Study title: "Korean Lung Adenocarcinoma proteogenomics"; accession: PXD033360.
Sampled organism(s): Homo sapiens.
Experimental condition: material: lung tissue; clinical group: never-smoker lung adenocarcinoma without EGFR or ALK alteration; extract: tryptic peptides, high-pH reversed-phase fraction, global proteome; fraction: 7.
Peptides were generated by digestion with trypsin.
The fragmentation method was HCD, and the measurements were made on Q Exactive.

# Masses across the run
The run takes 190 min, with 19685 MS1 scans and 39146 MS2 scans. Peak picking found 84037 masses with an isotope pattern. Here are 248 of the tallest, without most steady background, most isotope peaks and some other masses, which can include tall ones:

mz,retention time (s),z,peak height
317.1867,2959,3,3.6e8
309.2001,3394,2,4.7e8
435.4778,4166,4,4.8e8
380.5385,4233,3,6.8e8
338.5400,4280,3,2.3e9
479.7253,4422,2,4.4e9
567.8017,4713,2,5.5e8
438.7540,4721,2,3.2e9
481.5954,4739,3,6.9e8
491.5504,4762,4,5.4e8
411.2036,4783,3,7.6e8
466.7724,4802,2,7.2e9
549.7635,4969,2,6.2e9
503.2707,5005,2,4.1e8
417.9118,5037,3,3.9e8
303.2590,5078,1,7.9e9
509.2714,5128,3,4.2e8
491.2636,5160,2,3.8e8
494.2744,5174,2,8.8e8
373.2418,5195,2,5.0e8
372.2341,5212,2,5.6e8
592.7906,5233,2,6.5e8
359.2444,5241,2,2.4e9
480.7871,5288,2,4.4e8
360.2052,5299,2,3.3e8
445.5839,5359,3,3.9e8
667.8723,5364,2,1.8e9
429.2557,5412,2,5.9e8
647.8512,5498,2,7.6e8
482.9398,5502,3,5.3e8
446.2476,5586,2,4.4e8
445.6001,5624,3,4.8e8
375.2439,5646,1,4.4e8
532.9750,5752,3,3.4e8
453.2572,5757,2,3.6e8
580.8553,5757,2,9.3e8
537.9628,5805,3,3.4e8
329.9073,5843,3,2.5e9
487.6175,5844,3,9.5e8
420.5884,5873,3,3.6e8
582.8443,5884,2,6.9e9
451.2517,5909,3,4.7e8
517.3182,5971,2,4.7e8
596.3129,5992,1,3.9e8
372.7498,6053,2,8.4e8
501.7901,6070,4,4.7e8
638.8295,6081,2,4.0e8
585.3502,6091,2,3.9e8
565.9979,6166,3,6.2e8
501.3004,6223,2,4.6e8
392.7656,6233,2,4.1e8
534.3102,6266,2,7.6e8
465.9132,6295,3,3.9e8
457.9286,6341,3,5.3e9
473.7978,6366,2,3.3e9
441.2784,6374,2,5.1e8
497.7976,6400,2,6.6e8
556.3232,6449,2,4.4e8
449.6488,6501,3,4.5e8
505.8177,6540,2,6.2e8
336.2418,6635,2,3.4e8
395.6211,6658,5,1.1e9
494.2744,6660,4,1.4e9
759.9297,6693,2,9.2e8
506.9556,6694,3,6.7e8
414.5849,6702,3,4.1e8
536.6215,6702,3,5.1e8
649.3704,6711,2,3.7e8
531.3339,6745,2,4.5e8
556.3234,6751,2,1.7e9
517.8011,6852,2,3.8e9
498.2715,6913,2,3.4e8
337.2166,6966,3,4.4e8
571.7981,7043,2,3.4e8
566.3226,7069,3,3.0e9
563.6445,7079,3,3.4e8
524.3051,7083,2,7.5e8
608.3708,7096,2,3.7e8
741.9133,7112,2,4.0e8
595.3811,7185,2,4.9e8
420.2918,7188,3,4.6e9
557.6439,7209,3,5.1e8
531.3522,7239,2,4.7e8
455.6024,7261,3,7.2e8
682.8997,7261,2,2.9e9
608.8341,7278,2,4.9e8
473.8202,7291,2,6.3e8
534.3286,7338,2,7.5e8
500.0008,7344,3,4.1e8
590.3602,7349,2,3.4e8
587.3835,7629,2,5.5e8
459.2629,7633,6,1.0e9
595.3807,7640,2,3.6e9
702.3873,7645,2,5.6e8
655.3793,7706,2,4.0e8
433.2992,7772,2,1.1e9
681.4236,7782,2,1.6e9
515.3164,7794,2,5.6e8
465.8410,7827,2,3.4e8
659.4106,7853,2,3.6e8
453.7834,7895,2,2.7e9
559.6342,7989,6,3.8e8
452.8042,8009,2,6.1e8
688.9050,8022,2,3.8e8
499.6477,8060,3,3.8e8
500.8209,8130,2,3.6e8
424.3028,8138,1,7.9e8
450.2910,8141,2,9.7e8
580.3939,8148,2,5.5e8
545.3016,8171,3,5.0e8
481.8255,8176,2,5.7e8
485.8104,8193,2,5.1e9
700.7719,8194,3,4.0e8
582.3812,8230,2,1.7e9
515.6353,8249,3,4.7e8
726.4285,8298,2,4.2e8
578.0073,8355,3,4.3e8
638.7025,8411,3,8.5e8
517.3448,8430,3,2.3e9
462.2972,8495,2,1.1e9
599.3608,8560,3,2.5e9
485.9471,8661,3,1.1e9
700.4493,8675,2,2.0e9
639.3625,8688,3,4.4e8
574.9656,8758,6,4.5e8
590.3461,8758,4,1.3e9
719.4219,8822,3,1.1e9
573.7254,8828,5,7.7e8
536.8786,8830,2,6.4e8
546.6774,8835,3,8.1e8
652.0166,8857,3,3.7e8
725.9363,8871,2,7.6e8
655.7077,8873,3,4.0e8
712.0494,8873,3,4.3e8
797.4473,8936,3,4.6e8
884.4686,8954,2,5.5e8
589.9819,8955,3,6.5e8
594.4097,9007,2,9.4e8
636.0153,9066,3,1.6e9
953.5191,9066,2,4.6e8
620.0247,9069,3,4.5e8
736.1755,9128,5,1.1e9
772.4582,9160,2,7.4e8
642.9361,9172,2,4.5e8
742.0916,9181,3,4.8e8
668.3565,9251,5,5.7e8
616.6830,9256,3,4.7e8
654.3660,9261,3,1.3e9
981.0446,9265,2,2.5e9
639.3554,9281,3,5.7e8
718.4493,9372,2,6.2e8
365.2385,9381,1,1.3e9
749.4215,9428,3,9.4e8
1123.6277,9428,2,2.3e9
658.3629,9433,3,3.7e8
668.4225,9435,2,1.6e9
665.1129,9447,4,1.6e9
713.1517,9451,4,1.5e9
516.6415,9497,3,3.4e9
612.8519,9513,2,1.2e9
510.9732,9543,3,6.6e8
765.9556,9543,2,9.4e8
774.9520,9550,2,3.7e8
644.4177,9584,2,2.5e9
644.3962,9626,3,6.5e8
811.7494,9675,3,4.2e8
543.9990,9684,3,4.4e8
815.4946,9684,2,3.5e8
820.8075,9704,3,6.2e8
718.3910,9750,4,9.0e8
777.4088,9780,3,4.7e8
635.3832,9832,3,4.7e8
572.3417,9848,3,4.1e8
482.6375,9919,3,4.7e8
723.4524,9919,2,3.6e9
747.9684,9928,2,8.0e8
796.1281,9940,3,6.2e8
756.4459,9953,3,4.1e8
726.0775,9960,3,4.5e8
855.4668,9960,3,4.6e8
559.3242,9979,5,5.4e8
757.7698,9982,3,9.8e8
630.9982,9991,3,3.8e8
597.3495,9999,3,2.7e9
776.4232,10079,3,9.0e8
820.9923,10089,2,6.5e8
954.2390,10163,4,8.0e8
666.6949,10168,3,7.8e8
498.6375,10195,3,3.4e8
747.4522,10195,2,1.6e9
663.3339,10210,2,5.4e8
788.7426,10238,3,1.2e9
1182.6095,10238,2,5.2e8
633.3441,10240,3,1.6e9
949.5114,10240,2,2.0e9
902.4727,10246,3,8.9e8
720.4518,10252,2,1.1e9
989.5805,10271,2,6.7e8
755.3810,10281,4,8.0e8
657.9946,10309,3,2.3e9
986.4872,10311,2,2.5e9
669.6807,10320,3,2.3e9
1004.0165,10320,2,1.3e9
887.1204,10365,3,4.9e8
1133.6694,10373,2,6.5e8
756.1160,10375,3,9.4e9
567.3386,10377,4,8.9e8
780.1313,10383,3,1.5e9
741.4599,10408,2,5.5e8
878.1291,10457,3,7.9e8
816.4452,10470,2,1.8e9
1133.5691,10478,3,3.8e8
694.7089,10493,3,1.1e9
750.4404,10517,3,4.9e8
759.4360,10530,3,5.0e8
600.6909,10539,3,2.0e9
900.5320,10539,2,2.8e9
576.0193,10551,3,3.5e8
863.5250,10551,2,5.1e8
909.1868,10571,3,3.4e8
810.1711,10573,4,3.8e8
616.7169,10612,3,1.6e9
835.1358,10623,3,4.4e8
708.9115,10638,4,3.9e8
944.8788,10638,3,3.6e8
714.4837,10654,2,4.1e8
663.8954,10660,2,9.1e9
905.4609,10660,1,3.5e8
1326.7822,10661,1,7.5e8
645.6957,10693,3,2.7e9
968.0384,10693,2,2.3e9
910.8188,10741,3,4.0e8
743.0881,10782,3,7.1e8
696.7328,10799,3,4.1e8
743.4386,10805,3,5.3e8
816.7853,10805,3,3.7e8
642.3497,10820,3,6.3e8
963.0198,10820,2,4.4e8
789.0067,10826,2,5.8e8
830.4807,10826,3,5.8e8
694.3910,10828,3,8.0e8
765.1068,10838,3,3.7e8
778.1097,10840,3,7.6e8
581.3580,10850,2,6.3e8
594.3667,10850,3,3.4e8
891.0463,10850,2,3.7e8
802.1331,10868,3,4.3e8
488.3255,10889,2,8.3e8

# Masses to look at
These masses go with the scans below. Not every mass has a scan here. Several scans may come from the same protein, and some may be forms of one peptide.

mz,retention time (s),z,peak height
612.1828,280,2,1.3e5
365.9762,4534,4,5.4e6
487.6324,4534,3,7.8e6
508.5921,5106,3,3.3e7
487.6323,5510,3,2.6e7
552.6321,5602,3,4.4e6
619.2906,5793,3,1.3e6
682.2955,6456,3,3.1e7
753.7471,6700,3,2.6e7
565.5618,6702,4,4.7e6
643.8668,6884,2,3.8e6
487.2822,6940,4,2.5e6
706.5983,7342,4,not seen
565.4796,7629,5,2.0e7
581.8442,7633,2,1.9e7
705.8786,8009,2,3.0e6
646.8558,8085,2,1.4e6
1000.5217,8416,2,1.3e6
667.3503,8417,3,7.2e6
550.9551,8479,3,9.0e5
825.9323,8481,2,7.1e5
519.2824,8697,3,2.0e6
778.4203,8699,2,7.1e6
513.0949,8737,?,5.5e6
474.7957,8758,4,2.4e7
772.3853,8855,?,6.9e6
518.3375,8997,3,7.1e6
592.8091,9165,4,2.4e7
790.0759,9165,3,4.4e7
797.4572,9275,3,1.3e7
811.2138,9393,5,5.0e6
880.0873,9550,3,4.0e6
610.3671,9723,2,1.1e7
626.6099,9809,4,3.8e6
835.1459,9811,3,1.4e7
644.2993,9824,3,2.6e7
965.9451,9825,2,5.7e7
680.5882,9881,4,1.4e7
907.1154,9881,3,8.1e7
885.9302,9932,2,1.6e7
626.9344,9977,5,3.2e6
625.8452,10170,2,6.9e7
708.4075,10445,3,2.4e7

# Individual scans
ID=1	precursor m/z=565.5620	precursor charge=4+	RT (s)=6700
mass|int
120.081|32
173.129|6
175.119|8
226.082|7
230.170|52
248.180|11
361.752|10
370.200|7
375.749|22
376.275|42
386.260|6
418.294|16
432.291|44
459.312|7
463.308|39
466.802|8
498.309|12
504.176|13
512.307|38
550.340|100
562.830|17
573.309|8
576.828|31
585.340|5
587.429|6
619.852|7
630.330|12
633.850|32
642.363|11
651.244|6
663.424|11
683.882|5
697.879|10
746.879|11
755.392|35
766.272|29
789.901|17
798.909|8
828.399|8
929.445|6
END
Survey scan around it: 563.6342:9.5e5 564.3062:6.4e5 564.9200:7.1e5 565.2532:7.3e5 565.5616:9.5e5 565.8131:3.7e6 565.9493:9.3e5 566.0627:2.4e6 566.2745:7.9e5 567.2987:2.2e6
Best candidate: [TMT6plex]-K[TMT6plex]YIC[Carbamidomethyl]ENQDSISSK[TMT6plex]
Assignment confidence: 0.99
Also possible: nothing close
Source protein: Albumin (ALB, P02768)
Marked peaks: y1 = 376.275; y2 = 463.308; y3 = 550.340; y4 = 663.424; b1 = 587.429; b2++ = 375.749; b3++ = 432.291; b4++ = 512.307; b5++ = 576.828; b6++ = 633.850; b7++ = 697.879; b8++ = 755.392; b9++ = 798.909; y12-NH3++ = 828.399; b8-NH3++ = 746.879; b9-H2O++ = 789.901; tag ion = 230.170

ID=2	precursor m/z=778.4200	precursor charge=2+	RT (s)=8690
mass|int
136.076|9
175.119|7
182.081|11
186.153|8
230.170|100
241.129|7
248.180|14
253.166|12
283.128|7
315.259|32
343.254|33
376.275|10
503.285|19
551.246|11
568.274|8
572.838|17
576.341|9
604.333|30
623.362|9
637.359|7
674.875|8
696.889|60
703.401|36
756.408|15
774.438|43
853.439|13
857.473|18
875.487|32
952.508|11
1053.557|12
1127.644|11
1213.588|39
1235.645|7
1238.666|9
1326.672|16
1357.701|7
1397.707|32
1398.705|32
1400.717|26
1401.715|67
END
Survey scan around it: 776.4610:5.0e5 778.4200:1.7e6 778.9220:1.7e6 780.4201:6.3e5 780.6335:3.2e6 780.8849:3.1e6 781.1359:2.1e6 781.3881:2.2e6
Best candidate: [TMT6plex]-LC[Carbamidomethyl]TVATLRETY
Assignment confidence: 0.99
Also possible: nothing close
Source protein: Albumin (ALB, P02768)
Marked peaks: y1 = 182.081; y2 = 283.128; y4 = 568.274; y7 = 853.439; y8 = 952.508; y9 = 1053.557; y10 = 1213.588; b1 = 343.254; b2 = 503.285; b3 = 604.333; b4 = 703.401; b5 = 774.438; b6 = 875.487; b8++ = 572.838; b9++ = 637.359; y4-NH3 = 551.246; b6-H2O = 857.473; b8-NH3 = 1127.644; a1 = 315.259; a3 = 576.341; imm Y = 136.076; tag ion = 230.170

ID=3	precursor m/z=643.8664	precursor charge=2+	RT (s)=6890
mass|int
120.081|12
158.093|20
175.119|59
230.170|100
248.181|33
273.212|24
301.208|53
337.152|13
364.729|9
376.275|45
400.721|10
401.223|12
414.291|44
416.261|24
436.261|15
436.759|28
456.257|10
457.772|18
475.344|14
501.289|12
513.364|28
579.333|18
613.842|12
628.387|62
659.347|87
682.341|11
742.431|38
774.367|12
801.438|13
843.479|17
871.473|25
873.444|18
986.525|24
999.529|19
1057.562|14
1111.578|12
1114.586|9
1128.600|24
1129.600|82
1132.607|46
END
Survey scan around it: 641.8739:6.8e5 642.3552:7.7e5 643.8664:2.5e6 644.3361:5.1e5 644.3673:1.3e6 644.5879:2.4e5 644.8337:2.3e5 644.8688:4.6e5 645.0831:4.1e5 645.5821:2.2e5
Best candidate: [TMT6plex]-ALVDNEQLR
Assignment confidence: 0.99
Also possible: nothing close
Source protein: Huntingtin-interacting protein 1-related protein (HIP1R, O75146)
Marked peaks: y1 = 175.119; y3 = 416.261; y5 = 659.347; y6 = 774.367; y7 = 873.444; y8 = 986.525; b1 = 301.208; b2 = 414.291; b3 = 513.364; b4 = 628.387; b5 = 742.431; b6 = 871.473; b7 = 999.529; y1-NH3 = 158.093; a1 = 273.212; a6 = 843.479; tag ion = 230.170

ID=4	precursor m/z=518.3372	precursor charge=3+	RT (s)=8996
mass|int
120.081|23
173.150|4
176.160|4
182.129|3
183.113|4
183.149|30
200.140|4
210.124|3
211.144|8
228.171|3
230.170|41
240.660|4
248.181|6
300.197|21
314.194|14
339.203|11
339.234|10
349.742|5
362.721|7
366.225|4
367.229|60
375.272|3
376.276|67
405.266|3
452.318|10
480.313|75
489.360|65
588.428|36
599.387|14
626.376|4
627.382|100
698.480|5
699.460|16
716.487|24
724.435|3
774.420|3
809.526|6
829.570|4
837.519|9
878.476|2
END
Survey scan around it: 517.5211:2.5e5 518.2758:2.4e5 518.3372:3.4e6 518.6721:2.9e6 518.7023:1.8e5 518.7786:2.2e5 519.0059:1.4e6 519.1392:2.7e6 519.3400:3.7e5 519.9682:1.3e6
Best candidate: [TMT6plex]-HLFPIQVIK[TMT6plex]
Assignment confidence: 0.99
Also possible: nothing close
Source protein: WD repeat-containing protein 7 (WDR7, Q9Y4E6)
Marked peaks: y1 = 376.276; y2 = 489.360; y3 = 588.428; y4 = 716.487; y5 = 829.570; b1 = 367.229; b2 = 480.313; b2++ = 240.660; b3 = 627.382; b3++ = 314.194; b4 = 724.435; b4++ = 362.721; b5 = 837.519; y4-H2O = 698.480; y4-NH3 = 699.460; a1 = 339.234; a2 = 452.318; a3 = 599.387; a5 = 809.526; internal PI-CO = 183.149; internal PI = 211.144; internal PIQ = 339.203; imm F = 120.081; tag ion = 230.170

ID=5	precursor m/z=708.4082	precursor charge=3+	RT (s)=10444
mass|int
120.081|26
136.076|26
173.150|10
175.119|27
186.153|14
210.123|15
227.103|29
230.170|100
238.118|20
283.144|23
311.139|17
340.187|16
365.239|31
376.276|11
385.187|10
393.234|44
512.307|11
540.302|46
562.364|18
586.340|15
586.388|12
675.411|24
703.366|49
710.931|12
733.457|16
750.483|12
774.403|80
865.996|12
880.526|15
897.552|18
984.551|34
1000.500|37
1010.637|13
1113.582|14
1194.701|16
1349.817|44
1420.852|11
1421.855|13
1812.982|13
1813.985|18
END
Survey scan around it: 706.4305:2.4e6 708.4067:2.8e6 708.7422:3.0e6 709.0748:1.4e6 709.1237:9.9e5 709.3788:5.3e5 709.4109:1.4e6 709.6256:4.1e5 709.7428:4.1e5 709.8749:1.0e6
Best candidate: [TMT6plex]-YFYAPELLFFAK[TMT6plex]R
Assignment confidence: 0.99
Also possible: nothing close
Source protein: Albumin (ALB, P02768)
Marked peaks: y1 = 175.119; y4 = 750.483; y5 = 897.552; y6 = 1010.637; y7++ = 562.364; y9 = 1349.817; y9++ = 675.411; y10 = 1420.852; y10++ = 710.931; y12++ = 865.996; b1 = 393.234; b2 = 540.302; b3 = 703.366; b4 = 774.403; b6 = 1000.500; b7 = 1113.582; y3-NH3 = 586.388; y4-NH3 = 733.457; y5-NH3 = 880.526; a1 = 365.239; a2 = 512.307; internal PE = 227.103; internal FY-CO = 283.144; internal FY = 311.139; internal PEL = 340.187; imm F = 120.081; imm Y = 136.076; tag ion = 230.170; y10 iso1 = 1421.855

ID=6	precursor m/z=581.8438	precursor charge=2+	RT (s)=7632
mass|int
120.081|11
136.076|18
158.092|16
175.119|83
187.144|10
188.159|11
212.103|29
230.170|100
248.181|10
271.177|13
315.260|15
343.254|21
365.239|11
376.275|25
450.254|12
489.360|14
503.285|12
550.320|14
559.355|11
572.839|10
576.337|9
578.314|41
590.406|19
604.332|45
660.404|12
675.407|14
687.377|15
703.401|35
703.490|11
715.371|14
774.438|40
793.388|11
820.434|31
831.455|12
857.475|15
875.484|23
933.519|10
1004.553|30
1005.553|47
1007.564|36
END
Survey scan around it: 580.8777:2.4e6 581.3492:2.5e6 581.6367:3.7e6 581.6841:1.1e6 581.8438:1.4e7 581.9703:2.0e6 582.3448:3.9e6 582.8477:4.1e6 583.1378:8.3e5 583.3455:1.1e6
Against scan 2, this peptide measures about 393.15 Da lighter. Shared peaks include that scan's b1, b2, b3, b4, b5 and b6. Moved by the same mass: that scan's y4 to 175.119 (y1 here), y8 to 559.355 (y5 here), y9 to 660.404 (y6 here), y10 to 820.434 (y7 here).
Best candidate: [TMT6plex]-LC[Carbamidomethyl]TVATLR
Assignment confidence: 0.99
Also possible: nothing close
Source protein: Albumin (ALB, P02768)
Marked peaks: y1 = 175.119; y5 = 559.355; y6 = 660.404; y7 = 820.434; b1 = 343.254; b2 = 503.285; b3 = 604.332; b4 = 703.401; b5 = 774.438; b6 = 875.484; y1-NH3 = 158.092; y2-NH3 = 271.177; b6-H2O = 857.475; a1 = 315.260; a3 = 576.337; a4 = 675.407; precursor-H2O++ = 572.839; tag ion = 230.170

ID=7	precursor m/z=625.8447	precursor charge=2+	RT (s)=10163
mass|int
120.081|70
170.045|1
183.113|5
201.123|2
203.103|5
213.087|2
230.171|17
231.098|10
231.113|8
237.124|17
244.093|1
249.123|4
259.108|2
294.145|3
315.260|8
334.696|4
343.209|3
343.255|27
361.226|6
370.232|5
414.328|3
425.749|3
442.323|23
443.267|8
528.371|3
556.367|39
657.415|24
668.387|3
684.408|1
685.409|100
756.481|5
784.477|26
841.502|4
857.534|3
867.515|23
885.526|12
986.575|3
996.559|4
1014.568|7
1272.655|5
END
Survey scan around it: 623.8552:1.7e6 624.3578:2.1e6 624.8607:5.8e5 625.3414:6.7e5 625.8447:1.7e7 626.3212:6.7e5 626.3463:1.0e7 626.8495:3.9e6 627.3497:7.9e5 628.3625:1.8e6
Best candidate: [TMT6plex]-LVNEVTEFA
Assignment confidence: 0.99
Also possible: nothing close
Source protein: Albumin (ALB, P02768)
Marked peaks: y2 = 237.124; b1 = 343.255; b2 = 442.323; b3 = 556.367; b4 = 685.409; b5 = 784.477; b6 = 885.526; b7 = 1014.568; b4-NH3 = 668.387; b6-H2O = 867.515; b7-H2O = 996.559; a1 = 315.260; a2 = 414.328; a3 = 528.371; a4 = 657.415; a5 = 756.481; a6 = 857.534; a7 = 986.575; internal VT-H2O = 183.113; internal VT = 201.123; internal TE-CO = 203.103; internal TE-H2O = 213.087; internal TE = 231.098; internal NE = 244.093; imm F = 120.081; tag ion = 230.171

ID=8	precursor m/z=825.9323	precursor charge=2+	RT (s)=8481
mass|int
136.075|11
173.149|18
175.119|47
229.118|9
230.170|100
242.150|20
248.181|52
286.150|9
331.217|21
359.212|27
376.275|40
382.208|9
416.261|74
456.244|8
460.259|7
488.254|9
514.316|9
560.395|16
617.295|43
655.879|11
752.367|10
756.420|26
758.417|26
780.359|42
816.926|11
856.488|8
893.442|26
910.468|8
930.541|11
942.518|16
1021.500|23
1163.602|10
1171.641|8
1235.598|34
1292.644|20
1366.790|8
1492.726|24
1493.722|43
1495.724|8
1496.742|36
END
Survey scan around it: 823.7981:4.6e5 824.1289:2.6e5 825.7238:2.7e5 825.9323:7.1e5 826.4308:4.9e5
Best candidate: [TMT6plex]-EEEYLQVDLQR
Assignment confidence: 0.99
Also possible: nothing close
Source protein: Epithelial discoidin domain-containing receptor 1 (DDR1, Q08345)
Marked peaks: y1 = 175.119; y3 = 416.261; y6 = 758.417; y9 = 1163.602; y10 = 1292.644; b1 = 359.212; b2 = 488.254; b3 = 617.295; b4 = 780.359; b5 = 893.442; b6 = 1021.500; b8 = 1235.598; y2-NH3 = 286.150; a1 = 331.217; a2 = 460.259; a4 = 752.367; precursor-H2O++ = 816.926; internal DL = 229.118; internal LQ = 242.150; internal LQVD = 456.244; imm Y = 136.075; tag ion = 230.170

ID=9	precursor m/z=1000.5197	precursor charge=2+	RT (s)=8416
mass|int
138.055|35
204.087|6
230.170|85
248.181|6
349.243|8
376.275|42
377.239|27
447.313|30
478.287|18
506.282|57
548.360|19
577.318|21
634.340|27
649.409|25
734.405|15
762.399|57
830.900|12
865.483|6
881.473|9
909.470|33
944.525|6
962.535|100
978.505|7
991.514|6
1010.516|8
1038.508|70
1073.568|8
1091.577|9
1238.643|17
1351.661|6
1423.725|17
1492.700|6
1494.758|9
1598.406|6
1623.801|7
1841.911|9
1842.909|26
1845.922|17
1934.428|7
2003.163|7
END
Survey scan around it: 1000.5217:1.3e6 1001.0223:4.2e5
Best candidate: [TMT6plex]-FEAGQFEPSETTAK[TMT6plex]
Assignment confidence: 0.99
Also possible: nothing close
Source protein: Cytochrome c oxidase assembly factor 6 homolog (COA6, Q5JTJ3)
Marked peaks: y1 = 376.275; y2 = 447.313; y3 = 548.360; y4 = 649.409; y6 = 865.483; y7 = 962.535; y8 = 1091.577; y9 = 1238.643; y11 = 1423.725; y12 = 1494.758; y13 = 1623.801; b1 = 377.239; b2 = 506.282; b3 = 577.318; b4 = 634.340; b5 = 762.399; b6 = 909.470; b7 = 1038.508; y7-H2O = 944.525; y8-H2O = 1073.568; a1 = 349.243; a2 = 478.287; a5 = 734.405; a6 = 881.473; a7 = 1010.516; precursor-H2O++ = 991.514; tag ion = 230.170

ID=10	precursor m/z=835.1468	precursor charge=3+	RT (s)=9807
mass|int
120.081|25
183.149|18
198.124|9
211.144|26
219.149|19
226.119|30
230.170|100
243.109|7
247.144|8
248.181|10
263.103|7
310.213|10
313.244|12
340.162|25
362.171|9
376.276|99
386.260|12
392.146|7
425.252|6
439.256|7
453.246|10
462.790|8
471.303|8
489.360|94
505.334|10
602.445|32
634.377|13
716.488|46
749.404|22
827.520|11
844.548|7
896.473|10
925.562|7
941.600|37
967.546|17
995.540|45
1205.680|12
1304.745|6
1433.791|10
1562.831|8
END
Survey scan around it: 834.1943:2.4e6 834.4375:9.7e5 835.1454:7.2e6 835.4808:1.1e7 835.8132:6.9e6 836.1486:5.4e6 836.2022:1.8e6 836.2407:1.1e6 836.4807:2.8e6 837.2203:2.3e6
Best candidate: VFDEFK[TMT6plex]PLVEEPQNLIK[TMT6plex]
Assignment confidence: 0.99
Also possible: nothing close
Source protein: Albumin (ALB, P02768)
Marked peaks: y1 = 376.276; y2 = 489.360; y3 = 602.445; y4 = 716.488; y5 = 844.548; y6 = 941.600; y6++ = 471.303; b2 = 247.144; b3 = 362.171; b6 = 995.540; b8 = 1205.680; b9 = 1304.745; b10 = 1433.791; b11 = 1562.831; y5-NH3 = 827.520; y6-NH3++ = 462.790; a2 = 219.149; a6 = 967.546; internal PL-CO = 183.149; internal PQ-CO = 198.124; internal PL = 211.144; internal PQ = 226.119; internal QN = 243.109; internal FD = 263.103; internal PLV = 310.213; internal PQN = 340.162; internal FDE = 392.146; internal PLVE = 439.256; internal PQNL = 453.246; internal FK[TMT6plex] = 505.334; internal EFK[TMT6plex] = 634.377; internal DEFK[TMT6plex] = 749.404; imm F = 120.081; tag ion = 230.170

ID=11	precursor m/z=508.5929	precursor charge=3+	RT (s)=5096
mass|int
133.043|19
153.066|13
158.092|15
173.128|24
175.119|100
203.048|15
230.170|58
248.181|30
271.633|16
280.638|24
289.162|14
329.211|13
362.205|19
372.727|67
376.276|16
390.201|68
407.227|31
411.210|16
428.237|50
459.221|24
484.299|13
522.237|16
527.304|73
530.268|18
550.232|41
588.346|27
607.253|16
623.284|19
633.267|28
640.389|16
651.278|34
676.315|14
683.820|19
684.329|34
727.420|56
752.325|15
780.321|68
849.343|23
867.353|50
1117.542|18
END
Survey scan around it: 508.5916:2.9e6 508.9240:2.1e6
Best candidate: [TMT6plex]-C[Carbamidomethyl]C[Carbamidomethyl]TESLVNRR
Assignment confidence: 0.99
Also possible: nothing close
Source protein: Albumin (ALB, P02768)
Marked peaks: y1 = 175.119; y5++ = 329.211; y6++ = 372.727; b1 = 390.201; b2 = 550.232; b3 = 651.278; b4 = 780.321; b5 = 867.353; y1-NH3 = 158.092; y3-NH3 = 428.237; y4-NH3 = 527.304; y5-NH3 = 640.389; y6-NH3 = 727.420; y9-NH3 = 1117.542; b3-H2O = 633.267; b5-H2O = 849.343; a1 = 362.205; a2 = 522.237; a3 = 623.284; a4 = 752.325; imm C(cam) = 133.043; tag ion = 230.170

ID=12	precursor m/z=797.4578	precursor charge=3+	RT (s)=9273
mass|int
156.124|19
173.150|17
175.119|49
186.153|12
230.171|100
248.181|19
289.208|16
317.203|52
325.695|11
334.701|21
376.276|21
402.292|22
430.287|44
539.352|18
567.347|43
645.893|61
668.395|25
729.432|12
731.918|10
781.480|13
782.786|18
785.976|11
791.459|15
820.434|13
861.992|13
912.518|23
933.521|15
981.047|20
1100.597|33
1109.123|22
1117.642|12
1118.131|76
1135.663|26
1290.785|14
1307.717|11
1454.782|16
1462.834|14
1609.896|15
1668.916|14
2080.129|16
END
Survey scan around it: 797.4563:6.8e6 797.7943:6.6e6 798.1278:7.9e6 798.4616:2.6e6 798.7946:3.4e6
Best candidate: [TMT6plex]-SLHTLFGDK[TMT6plex]LC[Carbamidomethyl]TVATLR
Assignment confidence: 0.99
Also possible: nothing close
Source protein: Albumin (ALB, P02768)
Marked peaks: y1 = 175.119; y7 = 820.434; y8 = 933.521; y9 = 1290.785; y9++ = 645.893; y11 = 1462.834; y11++ = 731.918; y12 = 1609.896; y13++ = 861.992; y14++ = 912.518; y15++ = 981.047; b1 = 317.203; b2 = 430.287; b3 = 567.347; b4 = 668.395; b4++ = 334.701; b5 = 781.480; b8 = 1100.597; b9++ = 729.432; b10++ = 785.976; b4-H2O++ = 325.695; a1 = 289.208; a2 = 402.292; a3 = 539.352; precursor-H2O+++ = 791.459; tag ion = 230.171

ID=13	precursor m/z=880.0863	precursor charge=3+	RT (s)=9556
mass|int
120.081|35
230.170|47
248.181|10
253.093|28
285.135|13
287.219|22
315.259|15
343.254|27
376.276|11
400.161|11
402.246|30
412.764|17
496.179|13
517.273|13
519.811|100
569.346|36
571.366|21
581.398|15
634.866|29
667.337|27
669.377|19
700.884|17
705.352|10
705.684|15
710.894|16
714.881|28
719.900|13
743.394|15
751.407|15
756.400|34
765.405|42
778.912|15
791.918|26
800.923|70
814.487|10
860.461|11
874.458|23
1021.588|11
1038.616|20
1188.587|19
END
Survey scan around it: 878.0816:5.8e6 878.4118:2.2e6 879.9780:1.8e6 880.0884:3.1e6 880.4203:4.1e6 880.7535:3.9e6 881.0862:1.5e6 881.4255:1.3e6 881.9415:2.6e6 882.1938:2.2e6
Best candidate: [TMT6plex]-LVRPEVDVMC[Carbamidomethyl]TAFHDNEETF
Assignment confidence: 0.90
Also possible: nothing close
Source protein: Albumin (ALB, P02768)
Marked peaks: b1 = 343.254; b5++ = 412.764; b7 = 1038.616; b7++ = 519.811; b8++ = 569.346; b9++ = 634.866; b10++ = 714.881; b11++ = 765.405; b12++ = 800.923; b13++ = 874.458; b3-NH3 = 581.398; b7-NH3 = 1021.588; b11-H2O++ = 756.400; b12-H2O++ = 791.918; a1 = 315.259; internal HD = 253.093; internal FH = 285.135; internal FHD = 400.161; internal HDNE = 496.179; imm F = 120.081; tag ion = 230.170

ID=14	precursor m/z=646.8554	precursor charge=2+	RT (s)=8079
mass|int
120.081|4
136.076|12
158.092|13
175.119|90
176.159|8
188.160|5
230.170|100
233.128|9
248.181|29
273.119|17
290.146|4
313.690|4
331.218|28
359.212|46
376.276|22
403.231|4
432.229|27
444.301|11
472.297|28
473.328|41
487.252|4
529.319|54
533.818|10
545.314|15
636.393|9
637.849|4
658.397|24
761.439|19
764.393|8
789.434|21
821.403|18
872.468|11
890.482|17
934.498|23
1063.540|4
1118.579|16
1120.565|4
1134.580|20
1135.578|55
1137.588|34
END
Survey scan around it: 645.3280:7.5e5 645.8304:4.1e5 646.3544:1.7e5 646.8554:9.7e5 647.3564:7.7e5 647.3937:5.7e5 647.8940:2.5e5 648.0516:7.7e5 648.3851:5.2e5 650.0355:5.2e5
Best candidate: [TMT6plex]-ELGPYTLDR
Assignment confidence: 0.99
Also possible: nothing close
Source protein: Mucin-16 (MUC16, Q8WXI7)
Marked peaks: y1 = 175.119; y2 = 290.146; y3 = 403.231; y6 = 764.393; y8 = 934.498; b1 = 359.212; b2 = 472.297; b3 = 529.319; b5 = 789.434; b6 = 890.482; y1-NH3 = 158.092; y2-NH3 = 273.119; y4-NH3 = 487.252; b6-H2O = 872.468; a1 = 331.218; a2 = 444.301; a5 = 761.439; precursor-H2O++ = 637.849; imm Y = 136.076; tag ion = 230.170

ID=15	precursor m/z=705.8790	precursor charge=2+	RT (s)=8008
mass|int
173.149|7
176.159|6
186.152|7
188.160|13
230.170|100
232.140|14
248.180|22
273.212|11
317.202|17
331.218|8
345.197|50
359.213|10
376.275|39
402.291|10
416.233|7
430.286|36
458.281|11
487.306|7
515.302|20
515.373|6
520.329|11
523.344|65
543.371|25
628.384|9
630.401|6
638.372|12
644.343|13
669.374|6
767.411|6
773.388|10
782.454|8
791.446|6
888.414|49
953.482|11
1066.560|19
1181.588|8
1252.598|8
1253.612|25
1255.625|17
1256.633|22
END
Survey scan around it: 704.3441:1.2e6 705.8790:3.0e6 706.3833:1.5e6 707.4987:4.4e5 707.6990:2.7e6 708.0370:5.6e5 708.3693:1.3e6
Best candidate: [TMT6plex]-DLGEEN[Deamidated]FK[TMT6plex]
Assignment confidence: 0.99
Also possible: nothing close
Source protein: Albumin (ALB, P02768)
Marked peaks: y1 = 376.275; y2 = 523.344; y3 = 638.372; y4 = 767.411; y6 = 953.482; y7 = 1066.560; b1 = 345.197; b2 = 458.281; b3 = 515.302; b4 = 644.343; b5 = 773.388; b6 = 888.414; a1 = 317.202; a2 = 430.286; a3 = 487.306; tag ion = 230.170

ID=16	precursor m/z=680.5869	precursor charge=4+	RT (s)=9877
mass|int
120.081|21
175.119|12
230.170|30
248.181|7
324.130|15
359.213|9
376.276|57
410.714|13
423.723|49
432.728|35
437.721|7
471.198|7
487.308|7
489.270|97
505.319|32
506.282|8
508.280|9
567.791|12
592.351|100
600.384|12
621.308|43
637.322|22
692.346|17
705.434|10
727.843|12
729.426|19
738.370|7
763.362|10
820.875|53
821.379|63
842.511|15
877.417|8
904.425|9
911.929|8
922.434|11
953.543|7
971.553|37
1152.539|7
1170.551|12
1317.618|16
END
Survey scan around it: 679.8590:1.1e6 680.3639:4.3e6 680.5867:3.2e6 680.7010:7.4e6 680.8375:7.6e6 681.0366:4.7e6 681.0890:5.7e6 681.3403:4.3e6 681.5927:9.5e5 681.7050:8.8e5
Best candidate: [TMT6plex]-EFN[Deamidated]AETFTFHADIC[Carbamidomethyl]TLSEK[TMT6plex]
Assignment confidence: 0.99
Also possible: nothing close
Source protein: Albumin (ALB, P02768)
Marked peaks: y1 = 376.276; y2 = 505.319; y3 = 592.351; y4 = 705.434; b1 = 359.213; b2 = 506.282; b3 = 621.308; b4 = 692.346; b6 = 922.434; b8 = 1170.551; b9 = 1317.618; b10++ = 727.843; b11++ = 763.362; b12++ = 820.875; b13++ = 877.417; y2-H2O = 487.308; b6-H2O = 904.425; b8-H2O = 1152.539; internal HAD = 324.130; internal FHAD = 471.198; imm F = 120.081; tag ion = 230.170; b12++ iso1 = 821.379

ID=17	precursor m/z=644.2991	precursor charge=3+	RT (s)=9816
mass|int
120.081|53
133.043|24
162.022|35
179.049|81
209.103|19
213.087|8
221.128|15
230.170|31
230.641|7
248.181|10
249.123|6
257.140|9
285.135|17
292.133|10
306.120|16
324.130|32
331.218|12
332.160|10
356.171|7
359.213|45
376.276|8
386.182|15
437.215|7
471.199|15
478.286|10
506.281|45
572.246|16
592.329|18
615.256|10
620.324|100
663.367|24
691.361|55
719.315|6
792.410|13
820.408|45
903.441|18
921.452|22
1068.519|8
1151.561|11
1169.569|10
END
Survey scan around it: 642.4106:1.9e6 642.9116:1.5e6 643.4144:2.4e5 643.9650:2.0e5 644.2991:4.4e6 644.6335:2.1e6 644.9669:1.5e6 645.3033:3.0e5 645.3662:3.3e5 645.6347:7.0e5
Best candidate: [TMT6plex]-EFNAETFTFHADIC[Carbamidomethyl]
Assignment confidence: 0.99
Also possible: nothing close
Source protein: Albumin (ALB, P02768)
Marked peaks: y1 = 179.049; y2 = 292.133; y5 = 615.256; b1 = 359.213; b2 = 506.281; b3 = 620.324; b4 = 691.361; b5 = 820.408; b6 = 921.452; b7 = 1068.519; b8 = 1169.569; b6-H2O = 903.441; b8-H2O = 1151.561; a1 = 331.218; a2 = 478.286; a3 = 592.329; a4 = 663.367; a5 = 792.410; internal HA = 209.103; internal TF-CO = 221.128; internal TF = 249.123; internal FH-CO = 257.140; internal FH = 285.135; internal HAD = 324.130; internal FHA = 356.171; internal TFH = 386.182; internal HADI = 437.215; internal FHAD = 471.199; imm F = 120.081; imm C(cam) = 133.043; tag ion = 230.170

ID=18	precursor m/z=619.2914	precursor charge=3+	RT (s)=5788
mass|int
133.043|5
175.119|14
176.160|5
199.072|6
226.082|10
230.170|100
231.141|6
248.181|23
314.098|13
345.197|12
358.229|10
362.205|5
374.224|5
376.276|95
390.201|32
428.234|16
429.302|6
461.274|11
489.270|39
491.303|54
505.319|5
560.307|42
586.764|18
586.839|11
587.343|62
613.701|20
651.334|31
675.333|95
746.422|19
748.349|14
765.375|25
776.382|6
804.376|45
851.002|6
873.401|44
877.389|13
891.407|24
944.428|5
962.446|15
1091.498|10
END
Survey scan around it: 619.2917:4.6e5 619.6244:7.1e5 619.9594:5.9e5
Best candidate: [TMT6plex]-C[Carbamidomethyl]VADESAENC[Carbamidomethyl]DK[TMT6plex]
Assignment confidence: 0.99
Also possible: nothing close
Source protein: Albumin (ALB, P02768)
Marked peaks: y1 = 376.276; y2 = 491.303; y3 = 651.334; y4 = 765.375; b1 = 390.201; b2 = 489.270; b3 = 560.307; b4 = 675.333; b5 = 804.376; b6 = 891.407; b7 = 962.446; y4-NH3 = 748.349; y5-NH3 = 877.389; b6-H2O = 873.401; b7-H2O = 944.428; a1 = 362.205; a2 = 461.274; a5 = 776.382; imm C(cam) = 133.043; tag ion = 230.170

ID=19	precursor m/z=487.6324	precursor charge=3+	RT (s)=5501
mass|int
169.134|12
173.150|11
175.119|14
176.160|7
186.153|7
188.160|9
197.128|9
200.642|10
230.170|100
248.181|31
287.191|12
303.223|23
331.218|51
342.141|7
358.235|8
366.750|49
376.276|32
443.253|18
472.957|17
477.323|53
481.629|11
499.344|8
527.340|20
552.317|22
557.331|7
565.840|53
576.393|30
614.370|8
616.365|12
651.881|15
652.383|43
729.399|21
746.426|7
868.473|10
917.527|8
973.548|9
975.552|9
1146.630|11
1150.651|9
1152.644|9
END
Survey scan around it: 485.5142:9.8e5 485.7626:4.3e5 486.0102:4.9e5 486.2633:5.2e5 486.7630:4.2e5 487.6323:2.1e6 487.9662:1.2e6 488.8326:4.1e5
Best candidate: [TMT6plex]-TPVSDRVTK[TMT6plex]
Assignment confidence: 0.99
Also possible: nothing close
Source protein: Albumin (ALB, P02768)
Marked peaks: y1 = 376.276; y2 = 477.323; y3 = 576.393; y4++ = 366.750; y8++ = 565.840; b1 = 331.218; b3 = 527.340; b4 = 614.370; b5 = 729.399; b6++ = 443.253; y4-NH3++ = 358.235; y6-NH3 = 917.527; y8-NH3++ = 557.331; b6-NH3 = 868.473; a1 = 303.223; a3 = 499.344; precursor-H2O+++ = 481.629; internal PV-CO = 169.134; internal PV = 197.128; tag ion = 230.170

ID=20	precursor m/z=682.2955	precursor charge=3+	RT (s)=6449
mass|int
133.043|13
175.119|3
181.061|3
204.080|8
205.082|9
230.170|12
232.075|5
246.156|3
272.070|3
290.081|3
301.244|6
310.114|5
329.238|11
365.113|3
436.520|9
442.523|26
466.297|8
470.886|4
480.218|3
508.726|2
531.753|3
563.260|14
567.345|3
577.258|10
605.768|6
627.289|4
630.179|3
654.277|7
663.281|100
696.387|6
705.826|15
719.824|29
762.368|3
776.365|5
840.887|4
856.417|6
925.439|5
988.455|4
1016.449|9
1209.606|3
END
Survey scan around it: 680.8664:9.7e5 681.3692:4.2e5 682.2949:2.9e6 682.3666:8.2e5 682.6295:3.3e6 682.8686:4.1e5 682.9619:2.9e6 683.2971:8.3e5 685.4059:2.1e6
Best candidate: [TMT6plex]-VHTEC[Carbamidomethyl]C[Carbamidomethyl]HGDLLEC[Carbamidomethyl]AD
Assignment confidence: 0.99
Also possible: nothing close
Source protein: Albumin (ALB, P02768)
Marked peaks: y2 = 205.082; y3 = 365.113; b1 = 329.238; b2 = 466.297; b3 = 567.345; b4 = 696.387; b5 = 856.417; b6 = 1016.449; b6++ = 508.726; b7++ = 577.258; b8++ = 605.768; b9++ = 663.281; b10++ = 719.824; b11++ = 776.365; b12++ = 840.887; b9-H2O++ = 654.277; a1 = 301.244; a6 = 988.455; internal C[Carbamidomethyl]A-CO = 204.080; internal C[Carbamidomethyl]A = 232.075; internal EC[Carbamidomethyl]-H2O = 272.070; internal EC[Carbamidomethyl] = 290.081; internal HGD = 310.114; imm C(cam) = 133.043; tag ion = 230.170

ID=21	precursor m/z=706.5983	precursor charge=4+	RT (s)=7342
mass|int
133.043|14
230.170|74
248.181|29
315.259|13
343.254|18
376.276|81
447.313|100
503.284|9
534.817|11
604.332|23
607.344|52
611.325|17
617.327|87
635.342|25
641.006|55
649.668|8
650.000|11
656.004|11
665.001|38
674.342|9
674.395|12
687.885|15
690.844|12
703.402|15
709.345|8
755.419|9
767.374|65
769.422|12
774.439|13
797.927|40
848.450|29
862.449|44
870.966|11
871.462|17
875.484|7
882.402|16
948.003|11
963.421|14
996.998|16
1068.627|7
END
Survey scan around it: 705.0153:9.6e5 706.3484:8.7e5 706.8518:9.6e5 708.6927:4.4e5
Against scan 2, this peptide measures about 1267.54 Da heavier. The peaks in common include that scan's b1, b2, b3, b4, b5 and b6.
Best candidate: [TMT6plex]-LC[Carbamidomethyl]TVATLRETYGEM[Oxidation]ADC[Carbamidomethyl]C[Carbamidomethyl]AK[TMT6plex]
Assignment confidence: 0.90
Also possible: nothing close
Source protein: Albumin (ALB, P02768)
Marked peaks: y1 = 376.276; y2 = 447.313; y3 = 607.344; y4 = 767.374; y5 = 882.402; b1 = 343.254; b2 = 503.284; b3 = 604.332; b4 = 703.402; b5 = 774.439; b6 = 875.484; b10++ = 687.885; b11++ = 769.422; b12++ = 797.927; b13++ = 862.449; a1 = 315.259; imm C(cam) = 133.043; tag ion = 230.170

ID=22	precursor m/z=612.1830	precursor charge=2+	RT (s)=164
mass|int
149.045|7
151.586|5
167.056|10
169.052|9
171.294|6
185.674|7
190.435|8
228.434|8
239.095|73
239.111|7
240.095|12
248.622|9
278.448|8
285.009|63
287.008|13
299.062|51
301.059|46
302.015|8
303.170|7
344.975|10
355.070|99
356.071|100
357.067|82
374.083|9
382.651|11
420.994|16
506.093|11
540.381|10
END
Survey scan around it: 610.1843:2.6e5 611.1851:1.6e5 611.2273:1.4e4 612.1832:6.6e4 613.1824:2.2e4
Best candidate: no confident match

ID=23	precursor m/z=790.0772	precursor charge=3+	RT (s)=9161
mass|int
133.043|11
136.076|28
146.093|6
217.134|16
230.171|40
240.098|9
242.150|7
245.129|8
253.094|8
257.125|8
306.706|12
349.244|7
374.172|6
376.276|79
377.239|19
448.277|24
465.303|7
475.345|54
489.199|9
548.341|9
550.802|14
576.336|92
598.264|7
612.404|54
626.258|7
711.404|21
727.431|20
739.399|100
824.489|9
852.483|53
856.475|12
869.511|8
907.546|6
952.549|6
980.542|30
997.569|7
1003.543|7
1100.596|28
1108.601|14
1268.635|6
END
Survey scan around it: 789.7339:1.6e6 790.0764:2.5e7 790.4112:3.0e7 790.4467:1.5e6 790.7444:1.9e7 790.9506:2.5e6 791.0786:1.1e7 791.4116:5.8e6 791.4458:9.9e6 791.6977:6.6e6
Best candidate: [TMT6plex]-FAQYLQQC[Carbamidomethyl]PFEDHVK[TMT6plex]
Assignment confidence: 0.99
Also possible: nothing close
Source protein: Albumin (ALB, P02768)
Marked peaks: y1 = 376.276; y2 = 475.345; y3 = 612.404; y3++ = 306.706; y4 = 727.431; y5 = 856.475; y6 = 1003.543; y7 = 1100.596; y7++ = 550.802; b1 = 377.239; b2 = 448.277; b3 = 576.336; b4 = 739.399; b5 = 852.483; b6 = 980.542; b7 = 1108.601; b8 = 1268.635; a1 = 349.244; a3 = 548.341; a4 = 711.404; a5 = 824.489; a6 = 952.549; internal PF-CO = 217.134; internal LQ = 242.150; internal PF = 245.129; internal DH = 253.094; internal QQ = 257.125; internal PFE = 374.172; internal PFED = 489.199; internal PFEDH = 626.258; imm C(cam) = 133.043; imm Y = 136.076; tag ion = 230.171

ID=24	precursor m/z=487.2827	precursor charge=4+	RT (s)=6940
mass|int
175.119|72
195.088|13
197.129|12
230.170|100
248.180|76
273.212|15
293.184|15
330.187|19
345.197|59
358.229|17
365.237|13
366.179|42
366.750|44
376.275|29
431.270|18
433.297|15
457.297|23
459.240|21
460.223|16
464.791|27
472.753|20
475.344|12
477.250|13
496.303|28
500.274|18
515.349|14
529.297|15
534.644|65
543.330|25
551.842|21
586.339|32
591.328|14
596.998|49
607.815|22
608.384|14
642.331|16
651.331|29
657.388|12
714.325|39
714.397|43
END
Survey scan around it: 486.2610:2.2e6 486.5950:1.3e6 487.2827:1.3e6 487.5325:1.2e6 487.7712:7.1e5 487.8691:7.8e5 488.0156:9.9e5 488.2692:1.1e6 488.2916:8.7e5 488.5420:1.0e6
Best candidate: [TMT6plex]-DDRDLQIESLK[TMT6plex]R
Assignment confidence: 0.99
Also possible: nothing close
Source protein: Huntingtin-interacting protein 1-related protein (HIP1R, O75146)
Marked peaks: y1 = 175.119; y4++ = 366.750; y5++ = 431.270; y7++ = 551.842; y8++ = 608.384; y10+++ = 496.303; y11+++ = 534.644; b1 = 345.197; b2 = 460.223; b4++ = 366.179; b8++ = 607.815; b9++ = 651.331; y2-NH3 = 515.349; y7-NH3++ = 543.330; y9-NH3++ = 657.388; b4-NH3 = 714.325; b9-H2O++ = 642.331; tag ion = 230.170

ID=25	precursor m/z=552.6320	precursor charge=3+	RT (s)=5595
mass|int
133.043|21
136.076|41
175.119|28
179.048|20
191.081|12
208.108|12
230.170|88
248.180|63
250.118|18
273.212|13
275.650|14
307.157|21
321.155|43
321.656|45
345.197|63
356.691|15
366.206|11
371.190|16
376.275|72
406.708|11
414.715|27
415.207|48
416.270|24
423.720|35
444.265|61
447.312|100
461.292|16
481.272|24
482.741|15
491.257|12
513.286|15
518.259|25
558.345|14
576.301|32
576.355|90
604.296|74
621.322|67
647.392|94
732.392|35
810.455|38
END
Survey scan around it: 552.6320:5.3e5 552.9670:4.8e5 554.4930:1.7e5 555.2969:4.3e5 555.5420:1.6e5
Best candidate: DVC[Carbamidomethyl]K[TMT6plex]NYAEAK[TMT6plex]
Assignment confidence: 0.99
Also possible: nothing close
Source protein: Albumin (ALB, P02768)
Marked peaks: y1 = 376.275; y2 = 447.312; y3 = 576.355; y4 = 647.392; y5 = 810.455; b4 = 732.392; b5++ = 423.720; y3-H2O = 558.345; b5-H2O++ = 414.715; b5-NH3++ = 415.207; imm C(cam) = 133.043; imm Y = 136.076; tag ion = 230.170

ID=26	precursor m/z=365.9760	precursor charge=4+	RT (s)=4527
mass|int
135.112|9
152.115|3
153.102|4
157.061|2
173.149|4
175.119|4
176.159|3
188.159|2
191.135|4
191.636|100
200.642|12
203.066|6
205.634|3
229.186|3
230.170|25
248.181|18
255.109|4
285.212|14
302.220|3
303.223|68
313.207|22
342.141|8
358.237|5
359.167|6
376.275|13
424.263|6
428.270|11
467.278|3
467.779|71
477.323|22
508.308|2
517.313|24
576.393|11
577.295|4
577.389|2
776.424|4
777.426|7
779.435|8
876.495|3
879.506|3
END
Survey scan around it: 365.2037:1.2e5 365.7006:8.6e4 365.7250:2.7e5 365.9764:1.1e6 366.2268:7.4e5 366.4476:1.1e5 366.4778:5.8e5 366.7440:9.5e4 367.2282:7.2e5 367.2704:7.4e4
The same neutral mass as scan 19, in a different charge state, but 16 min earlier. The peaks in common include that scan's y1, y2 and y3.
Best candidate: [TMT6plex]-TPVSDRVTK[TMT6plex]
Assignment confidence: 0.99
Also possible: nothing close
Source protein: Albumin (ALB, P02768)
Marked peaks: y1 = 376.275; y2 = 477.323; y3 = 576.393; y5++ = 424.263; y6++ = 467.779; y7++ = 517.313; b2 = 428.270; y4-NH3++ = 358.237; y7-H2O++ = 508.308; a1 = 303.223; internal SD = 203.066; internal SDR = 359.167; tag ion = 230.170

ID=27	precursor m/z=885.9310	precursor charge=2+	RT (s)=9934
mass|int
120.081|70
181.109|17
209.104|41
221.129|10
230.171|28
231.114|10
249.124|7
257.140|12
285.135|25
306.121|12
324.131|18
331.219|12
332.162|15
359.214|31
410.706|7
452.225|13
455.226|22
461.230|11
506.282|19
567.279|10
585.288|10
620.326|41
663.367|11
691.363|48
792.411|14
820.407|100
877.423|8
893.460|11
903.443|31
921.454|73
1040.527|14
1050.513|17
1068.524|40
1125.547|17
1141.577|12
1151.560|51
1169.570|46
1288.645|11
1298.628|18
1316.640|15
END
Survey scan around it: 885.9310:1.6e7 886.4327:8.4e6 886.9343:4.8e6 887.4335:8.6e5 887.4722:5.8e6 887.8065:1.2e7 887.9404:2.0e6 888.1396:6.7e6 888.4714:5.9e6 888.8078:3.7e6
Relative to scan 17, this peptide measures about 160.03 Da lighter. Shared peaks include scan 17's b1, b2, b3, b4, b5, b6, b7 and b8. Moved by the same mass: scan 17's y5 to 455.226 (y4 here).
Best candidate: [TMT6plex]-EFNAETFTFHADI
Assignment confidence: 0.99
Also possible: nothing close
Source protein: Albumin (ALB, P02768)
Marked peaks: y4 = 455.226; b1 = 359.214; b2 = 506.282; b3 = 620.326; b4 = 691.363; b5 = 820.407; b6 = 921.454; b7 = 1068.524; b8 = 1169.570; b9 = 1316.640; b6-H2O = 903.443; b7-H2O = 1050.513; b8-H2O = 1151.560; b9-H2O = 1298.628; a1 = 331.219; a4 = 663.367; a5 = 792.411; a6 = 893.460; a7 = 1040.527; a8 = 1141.577; a9 = 1288.645; precursor-NH3++ = 877.423; internal HA-CO = 181.109; internal HA = 209.104; internal TF-CO = 221.129; internal TF-H2O = 231.114; internal TF = 249.124; internal FH-CO = 257.140; internal FH = 285.135; internal HAD = 324.131; imm F = 120.081; tag ion = 230.171

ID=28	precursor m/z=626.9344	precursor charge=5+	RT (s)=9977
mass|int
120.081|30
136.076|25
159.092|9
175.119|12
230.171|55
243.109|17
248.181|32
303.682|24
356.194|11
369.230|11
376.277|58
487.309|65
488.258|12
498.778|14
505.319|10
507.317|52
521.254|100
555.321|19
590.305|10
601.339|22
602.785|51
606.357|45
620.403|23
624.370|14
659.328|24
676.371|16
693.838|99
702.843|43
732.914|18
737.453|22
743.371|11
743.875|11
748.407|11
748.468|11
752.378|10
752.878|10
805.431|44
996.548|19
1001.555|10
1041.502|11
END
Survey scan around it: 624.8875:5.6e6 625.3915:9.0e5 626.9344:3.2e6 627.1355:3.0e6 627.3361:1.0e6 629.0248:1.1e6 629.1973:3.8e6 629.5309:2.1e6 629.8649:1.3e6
Best candidate: [TMT6plex]-RM[Oxidation]PC[Carbamidomethyl]AEDYLSVVLNQLC[Carbamidomethyl]VLHE[Dehydrated]K[TMT6plex]
Assignment confidence: 0.35
Also possible: [TMT6plex]-RMP[Oxidation]C[Carbamidomethyl]AEDYLSVVLNQLC[Carbamidomethyl]VLHE[Dehydrated]K[TMT6plex], probability 0.05
The site of the modification is ambiguous.
Source protein: Albumin (ALB, P02768), if the peptide is right
Marked peaks (best match): y1 = 376.277; y2 = 487.309; y3 = 624.370; y4 = 737.453; y4++ = 369.230; y6 = 996.548; y6++ = 498.778; y7++ = 555.321; y9++ = 676.371; y10++ = 732.914; y3-H2O = 606.357; y3-H2O++ = 303.682; b7-CH4SO = 1041.502; internal LNQ = 356.194; imm Y = 136.076; tag ion = 230.171

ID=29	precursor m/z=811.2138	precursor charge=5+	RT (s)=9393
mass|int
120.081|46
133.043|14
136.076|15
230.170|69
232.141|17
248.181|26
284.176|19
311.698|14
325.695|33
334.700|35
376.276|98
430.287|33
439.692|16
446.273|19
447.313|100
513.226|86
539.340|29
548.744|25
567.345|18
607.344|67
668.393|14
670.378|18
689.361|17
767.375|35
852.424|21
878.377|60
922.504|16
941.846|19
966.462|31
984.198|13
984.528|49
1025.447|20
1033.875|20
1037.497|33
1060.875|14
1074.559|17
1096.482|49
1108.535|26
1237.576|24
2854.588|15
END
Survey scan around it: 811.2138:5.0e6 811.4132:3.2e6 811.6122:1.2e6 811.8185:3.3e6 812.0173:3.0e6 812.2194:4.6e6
Best candidate: [TMT6plex]-SLHTLFGDK[TMT6plex]LC[Carbamidomethyl]TVATLRETYGEM[Oxidation]ADC[Carbamidomethyl]C[Carbamidomethyl]AK[TMT6plex] at M+1
Assignment confidence: 0.90
Also possible: nothing close
Source protein: Albumin (ALB, P02768)
Marked peaks: y1 = 376.276; y2 = 447.313; y3 = 607.344; y4 = 767.375; b2 = 430.287; b3 = 567.345; b3++ = 284.176; b4 = 668.393; b4++ = 334.700; b20+++ = 922.504; b22+++ = 984.528; b4-H2O++ = 325.695; imm F = 120.081; imm C(cam) = 133.043; imm Y = 136.076; tag ion = 230.170

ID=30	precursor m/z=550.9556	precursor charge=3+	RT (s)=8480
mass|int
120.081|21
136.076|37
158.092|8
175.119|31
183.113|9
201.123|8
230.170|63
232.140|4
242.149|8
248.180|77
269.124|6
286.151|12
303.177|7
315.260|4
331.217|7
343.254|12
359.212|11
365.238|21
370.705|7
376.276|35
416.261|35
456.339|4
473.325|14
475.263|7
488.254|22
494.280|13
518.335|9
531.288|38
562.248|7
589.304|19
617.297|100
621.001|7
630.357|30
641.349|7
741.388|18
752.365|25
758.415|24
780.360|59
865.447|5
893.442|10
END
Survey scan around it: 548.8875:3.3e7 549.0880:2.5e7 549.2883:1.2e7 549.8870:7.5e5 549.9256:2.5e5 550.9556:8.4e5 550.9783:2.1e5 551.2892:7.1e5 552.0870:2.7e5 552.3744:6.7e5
Same neutral mass as scan 8, in a different charge state and at about the same time. The peaks in common include that scan's b1, b2, b3, b4, b5, y1, y3 and y6.
Best candidate: [TMT6plex]-EEEYLQVDLQR
Assignment confidence: 0.99
Also possible: nothing close
Source protein: Epithelial discoidin domain-containing receptor 1 (DDR1, Q08345)
Marked peaks: y1 = 175.119; y2 = 303.177; y3 = 416.261; y4 = 531.288; y5 = 630.357; y6 = 758.415; b1 = 359.212; b2 = 488.254; b3 = 617.297; b4 = 780.360; b5 = 893.442; y1-NH3 = 158.092; y2-NH3 = 286.151; y6-NH3 = 741.388; y6-H2O++ = 370.705; a1 = 331.217; a3 = 589.304; a4 = 752.365; a5 = 865.447; internal LQ = 242.149; imm Y = 136.076; tag ion = 230.170

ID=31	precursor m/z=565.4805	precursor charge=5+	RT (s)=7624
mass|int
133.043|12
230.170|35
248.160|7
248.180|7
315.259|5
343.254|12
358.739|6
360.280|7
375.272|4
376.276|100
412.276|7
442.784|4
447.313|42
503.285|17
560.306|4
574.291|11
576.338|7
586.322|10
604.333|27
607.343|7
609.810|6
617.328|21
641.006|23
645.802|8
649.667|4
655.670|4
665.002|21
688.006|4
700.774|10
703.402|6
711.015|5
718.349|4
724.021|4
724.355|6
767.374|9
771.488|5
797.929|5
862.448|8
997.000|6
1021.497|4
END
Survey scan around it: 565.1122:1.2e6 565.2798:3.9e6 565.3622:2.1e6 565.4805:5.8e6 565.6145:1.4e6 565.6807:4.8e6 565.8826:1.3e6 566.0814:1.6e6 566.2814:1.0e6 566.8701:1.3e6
Same neutral mass as scan 21, at another charge, but 5 min later. Shared peaks include scan 21's b3, b4, b12++, b13++, y1, y2, y3 and y4.
Best candidate: [TMT6plex]-LC[Carbamidomethyl]TVATLRETYGEM[Oxidation]ADC[Carbamidomethyl]C[Carbamidomethyl]AK[TMT6plex]
Assignment confidence: 0.90
Also possible: nothing close
Source protein: Albumin (ALB, P02768)
Marked peaks: y1 = 376.276; y2 = 447.313; y3 = 607.343; y4 = 767.374; b1 = 343.254; b2 = 503.285; b3 = 604.333; b4 = 703.402; b12++ = 797.929; b13++ = 862.448; b3-H2O = 586.322; a1 = 315.259; a3 = 576.338; imm C(cam) = 133.043; tag ion = 230.170

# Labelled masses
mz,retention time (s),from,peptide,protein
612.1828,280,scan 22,unknown,-
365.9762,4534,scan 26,[TMT6plex]-TPVSDRVTK[TMT6plex],ALB
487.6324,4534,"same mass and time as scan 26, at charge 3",[TMT6plex]-TPVSDRVTK[TMT6plex],ALB
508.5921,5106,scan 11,[TMT6plex]-C[Carbamidomethyl]C[Carbamidomethyl]TESLVNRR,ALB
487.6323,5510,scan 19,[TMT6plex]-TPVSDRVTK[TMT6plex],ALB
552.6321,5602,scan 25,DVC[Carbamidomethyl]K[TMT6plex]NYAEAK[TMT6plex],ALB
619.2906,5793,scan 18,[TMT6plex]-C[Carbamidomethyl]VADESAENC[Carbamidomethyl]DK[TMT6plex],ALB
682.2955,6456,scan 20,[TMT6plex]-VHTEC[Carbamidomethyl]C[Carbamidomethyl]HGDLLEC[Carbamidomethyl]AD,ALB
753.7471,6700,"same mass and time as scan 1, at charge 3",[TMT6plex]-K[TMT6plex]YIC[Carbamidomethyl]ENQDSISSK[TMT6plex],ALB
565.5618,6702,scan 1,[TMT6plex]-K[TMT6plex]YIC[Carbamidomethyl]ENQDSISSK[TMT6plex],ALB
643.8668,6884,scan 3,[TMT6plex]-ALVDNEQLR,HIP1R
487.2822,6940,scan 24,[TMT6plex]-DDRDLQIESLK[TMT6plex]R,HIP1R
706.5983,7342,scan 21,[TMT6plex]-LC[Carbamidomethyl]TVATLRETYGEM[Oxidation]ADC[Carbamidomethyl]C[Carbamidomethyl]AK[TMT6plex],ALB
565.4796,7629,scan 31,[TMT6plex]-LC[Carbamidomethyl]TVATLRETYGEM[Oxidation]ADC[Carbamidomethyl]C[Carbamidomethyl]AK[TMT6plex],ALB
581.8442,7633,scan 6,[TMT6plex]-LC[Carbamidomethyl]TVATLR,ALB
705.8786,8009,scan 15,[TMT6plex]-DLGEEN[Deamidated]FK[TMT6plex],ALB
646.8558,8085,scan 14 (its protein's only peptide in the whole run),[TMT6plex]-ELGPYTLDR,MUC16 (rests on one peptide)
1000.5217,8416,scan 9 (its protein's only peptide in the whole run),[TMT6plex]-FEAGQFEPSETTAK[TMT6plex],COA6 (rests on one peptide)
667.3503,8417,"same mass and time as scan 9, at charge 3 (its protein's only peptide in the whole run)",[TMT6plex]-FEAGQFEPSETTAK[TMT6plex],COA6 (rests on one peptide)
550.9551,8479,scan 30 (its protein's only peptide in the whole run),[TMT6plex]-EEEYLQVDLQR,DDR1 (rests on one peptide)
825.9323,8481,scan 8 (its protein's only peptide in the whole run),[TMT6plex]-EEEYLQVDLQR,DDR1 (rests on one peptide)
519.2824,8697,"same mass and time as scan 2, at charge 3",[TMT6plex]-LC[Carbamidomethyl]TVATLRETY,ALB
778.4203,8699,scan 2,[TMT6plex]-LC[Carbamidomethyl]TVATLRETY,ALB
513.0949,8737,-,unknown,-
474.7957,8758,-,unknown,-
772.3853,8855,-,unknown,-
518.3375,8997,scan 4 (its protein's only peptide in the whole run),[TMT6plex]-HLFPIQVIK[TMT6plex],WDR7 (rests on one peptide)
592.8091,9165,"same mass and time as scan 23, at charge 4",[TMT6plex]-FAQYLQQC[Carbamidomethyl]PFEDHVK[TMT6plex],ALB
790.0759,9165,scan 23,[TMT6plex]-FAQYLQQC[Carbamidomethyl]PFEDHVK[TMT6plex],ALB
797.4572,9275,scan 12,[TMT6plex]-SLHTLFGDK[TMT6plex]LC[Carbamidomethyl]TVATLR,ALB
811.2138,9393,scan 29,[TMT6plex]-SLHTLFGDK[TMT6plex]LC[Carbamidomethyl]TVATLRETYGEM[Oxidation]ADC[Carbamidomethyl]C[Carbamidomethyl]AK[TMT6plex] at M+1,ALB
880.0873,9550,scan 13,[TMT6plex]-LVRPEVDVMC[Carbamidomethyl]TAFHDNEETF,ALB
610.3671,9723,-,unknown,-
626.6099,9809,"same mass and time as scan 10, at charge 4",VFDEFK[TMT6plex]PLVEEPQNLIK[TMT6plex],ALB
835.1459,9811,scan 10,VFDEFK[TMT6plex]PLVEEPQNLIK[TMT6plex],ALB
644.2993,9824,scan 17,[TMT6plex]-EFNAETFTFHADIC[Carbamidomethyl],ALB
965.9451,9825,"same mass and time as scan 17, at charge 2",[TMT6plex]-EFNAETFTFHADIC[Carbamidomethyl],ALB
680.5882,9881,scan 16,[TMT6plex]-EFN[Deamidated]AETFTFHADIC[Carbamidomethyl]TLSEK[TMT6plex],ALB
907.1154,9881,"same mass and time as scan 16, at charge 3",[TMT6plex]-EFN[Deamidated]AETFTFHADIC[Carbamidomethyl]TLSEK[TMT6plex],ALB
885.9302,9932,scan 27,[TMT6plex]-EFNAETFTFHADI,ALB
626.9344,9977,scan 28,[TMT6plex]-RM[Oxidation]PC[Carbamidomethyl]AEDYLSVVLNQLC[Carbamidomethyl]VLHE[Dehydrated]K[TMT6plex] (only a guess),"ALB, if the peptide is right"
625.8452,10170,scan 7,[TMT6plex]-LVNEVTEFA,ALB
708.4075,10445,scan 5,[TMT6plex]-YFYAPELLFFAK[TMT6plex]R,ALB

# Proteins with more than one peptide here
- Scans 1, 2, 5, 6, 7, 10, 11, 12, 13, 15, 16, 17, 18, 19, 20, 21, 23, 25, 26, 27, 29 and 31: 20 peptides of Albumin (ALB, P02768). These scans cover residues 37-44, 51-74, 77-117, 139-158, 172-184, 265-279, 286-298, 338-347, 397-413, 491-509 and 525-543 of its 609 residues. Scan 28 may belong here too.
- Scans 3 and 24: 2 peptides of Huntingtin-interacting protein 1-related protein (HIP1R, O75146). These scans cover residues 350-361 and 405-413 of its 1068 residues.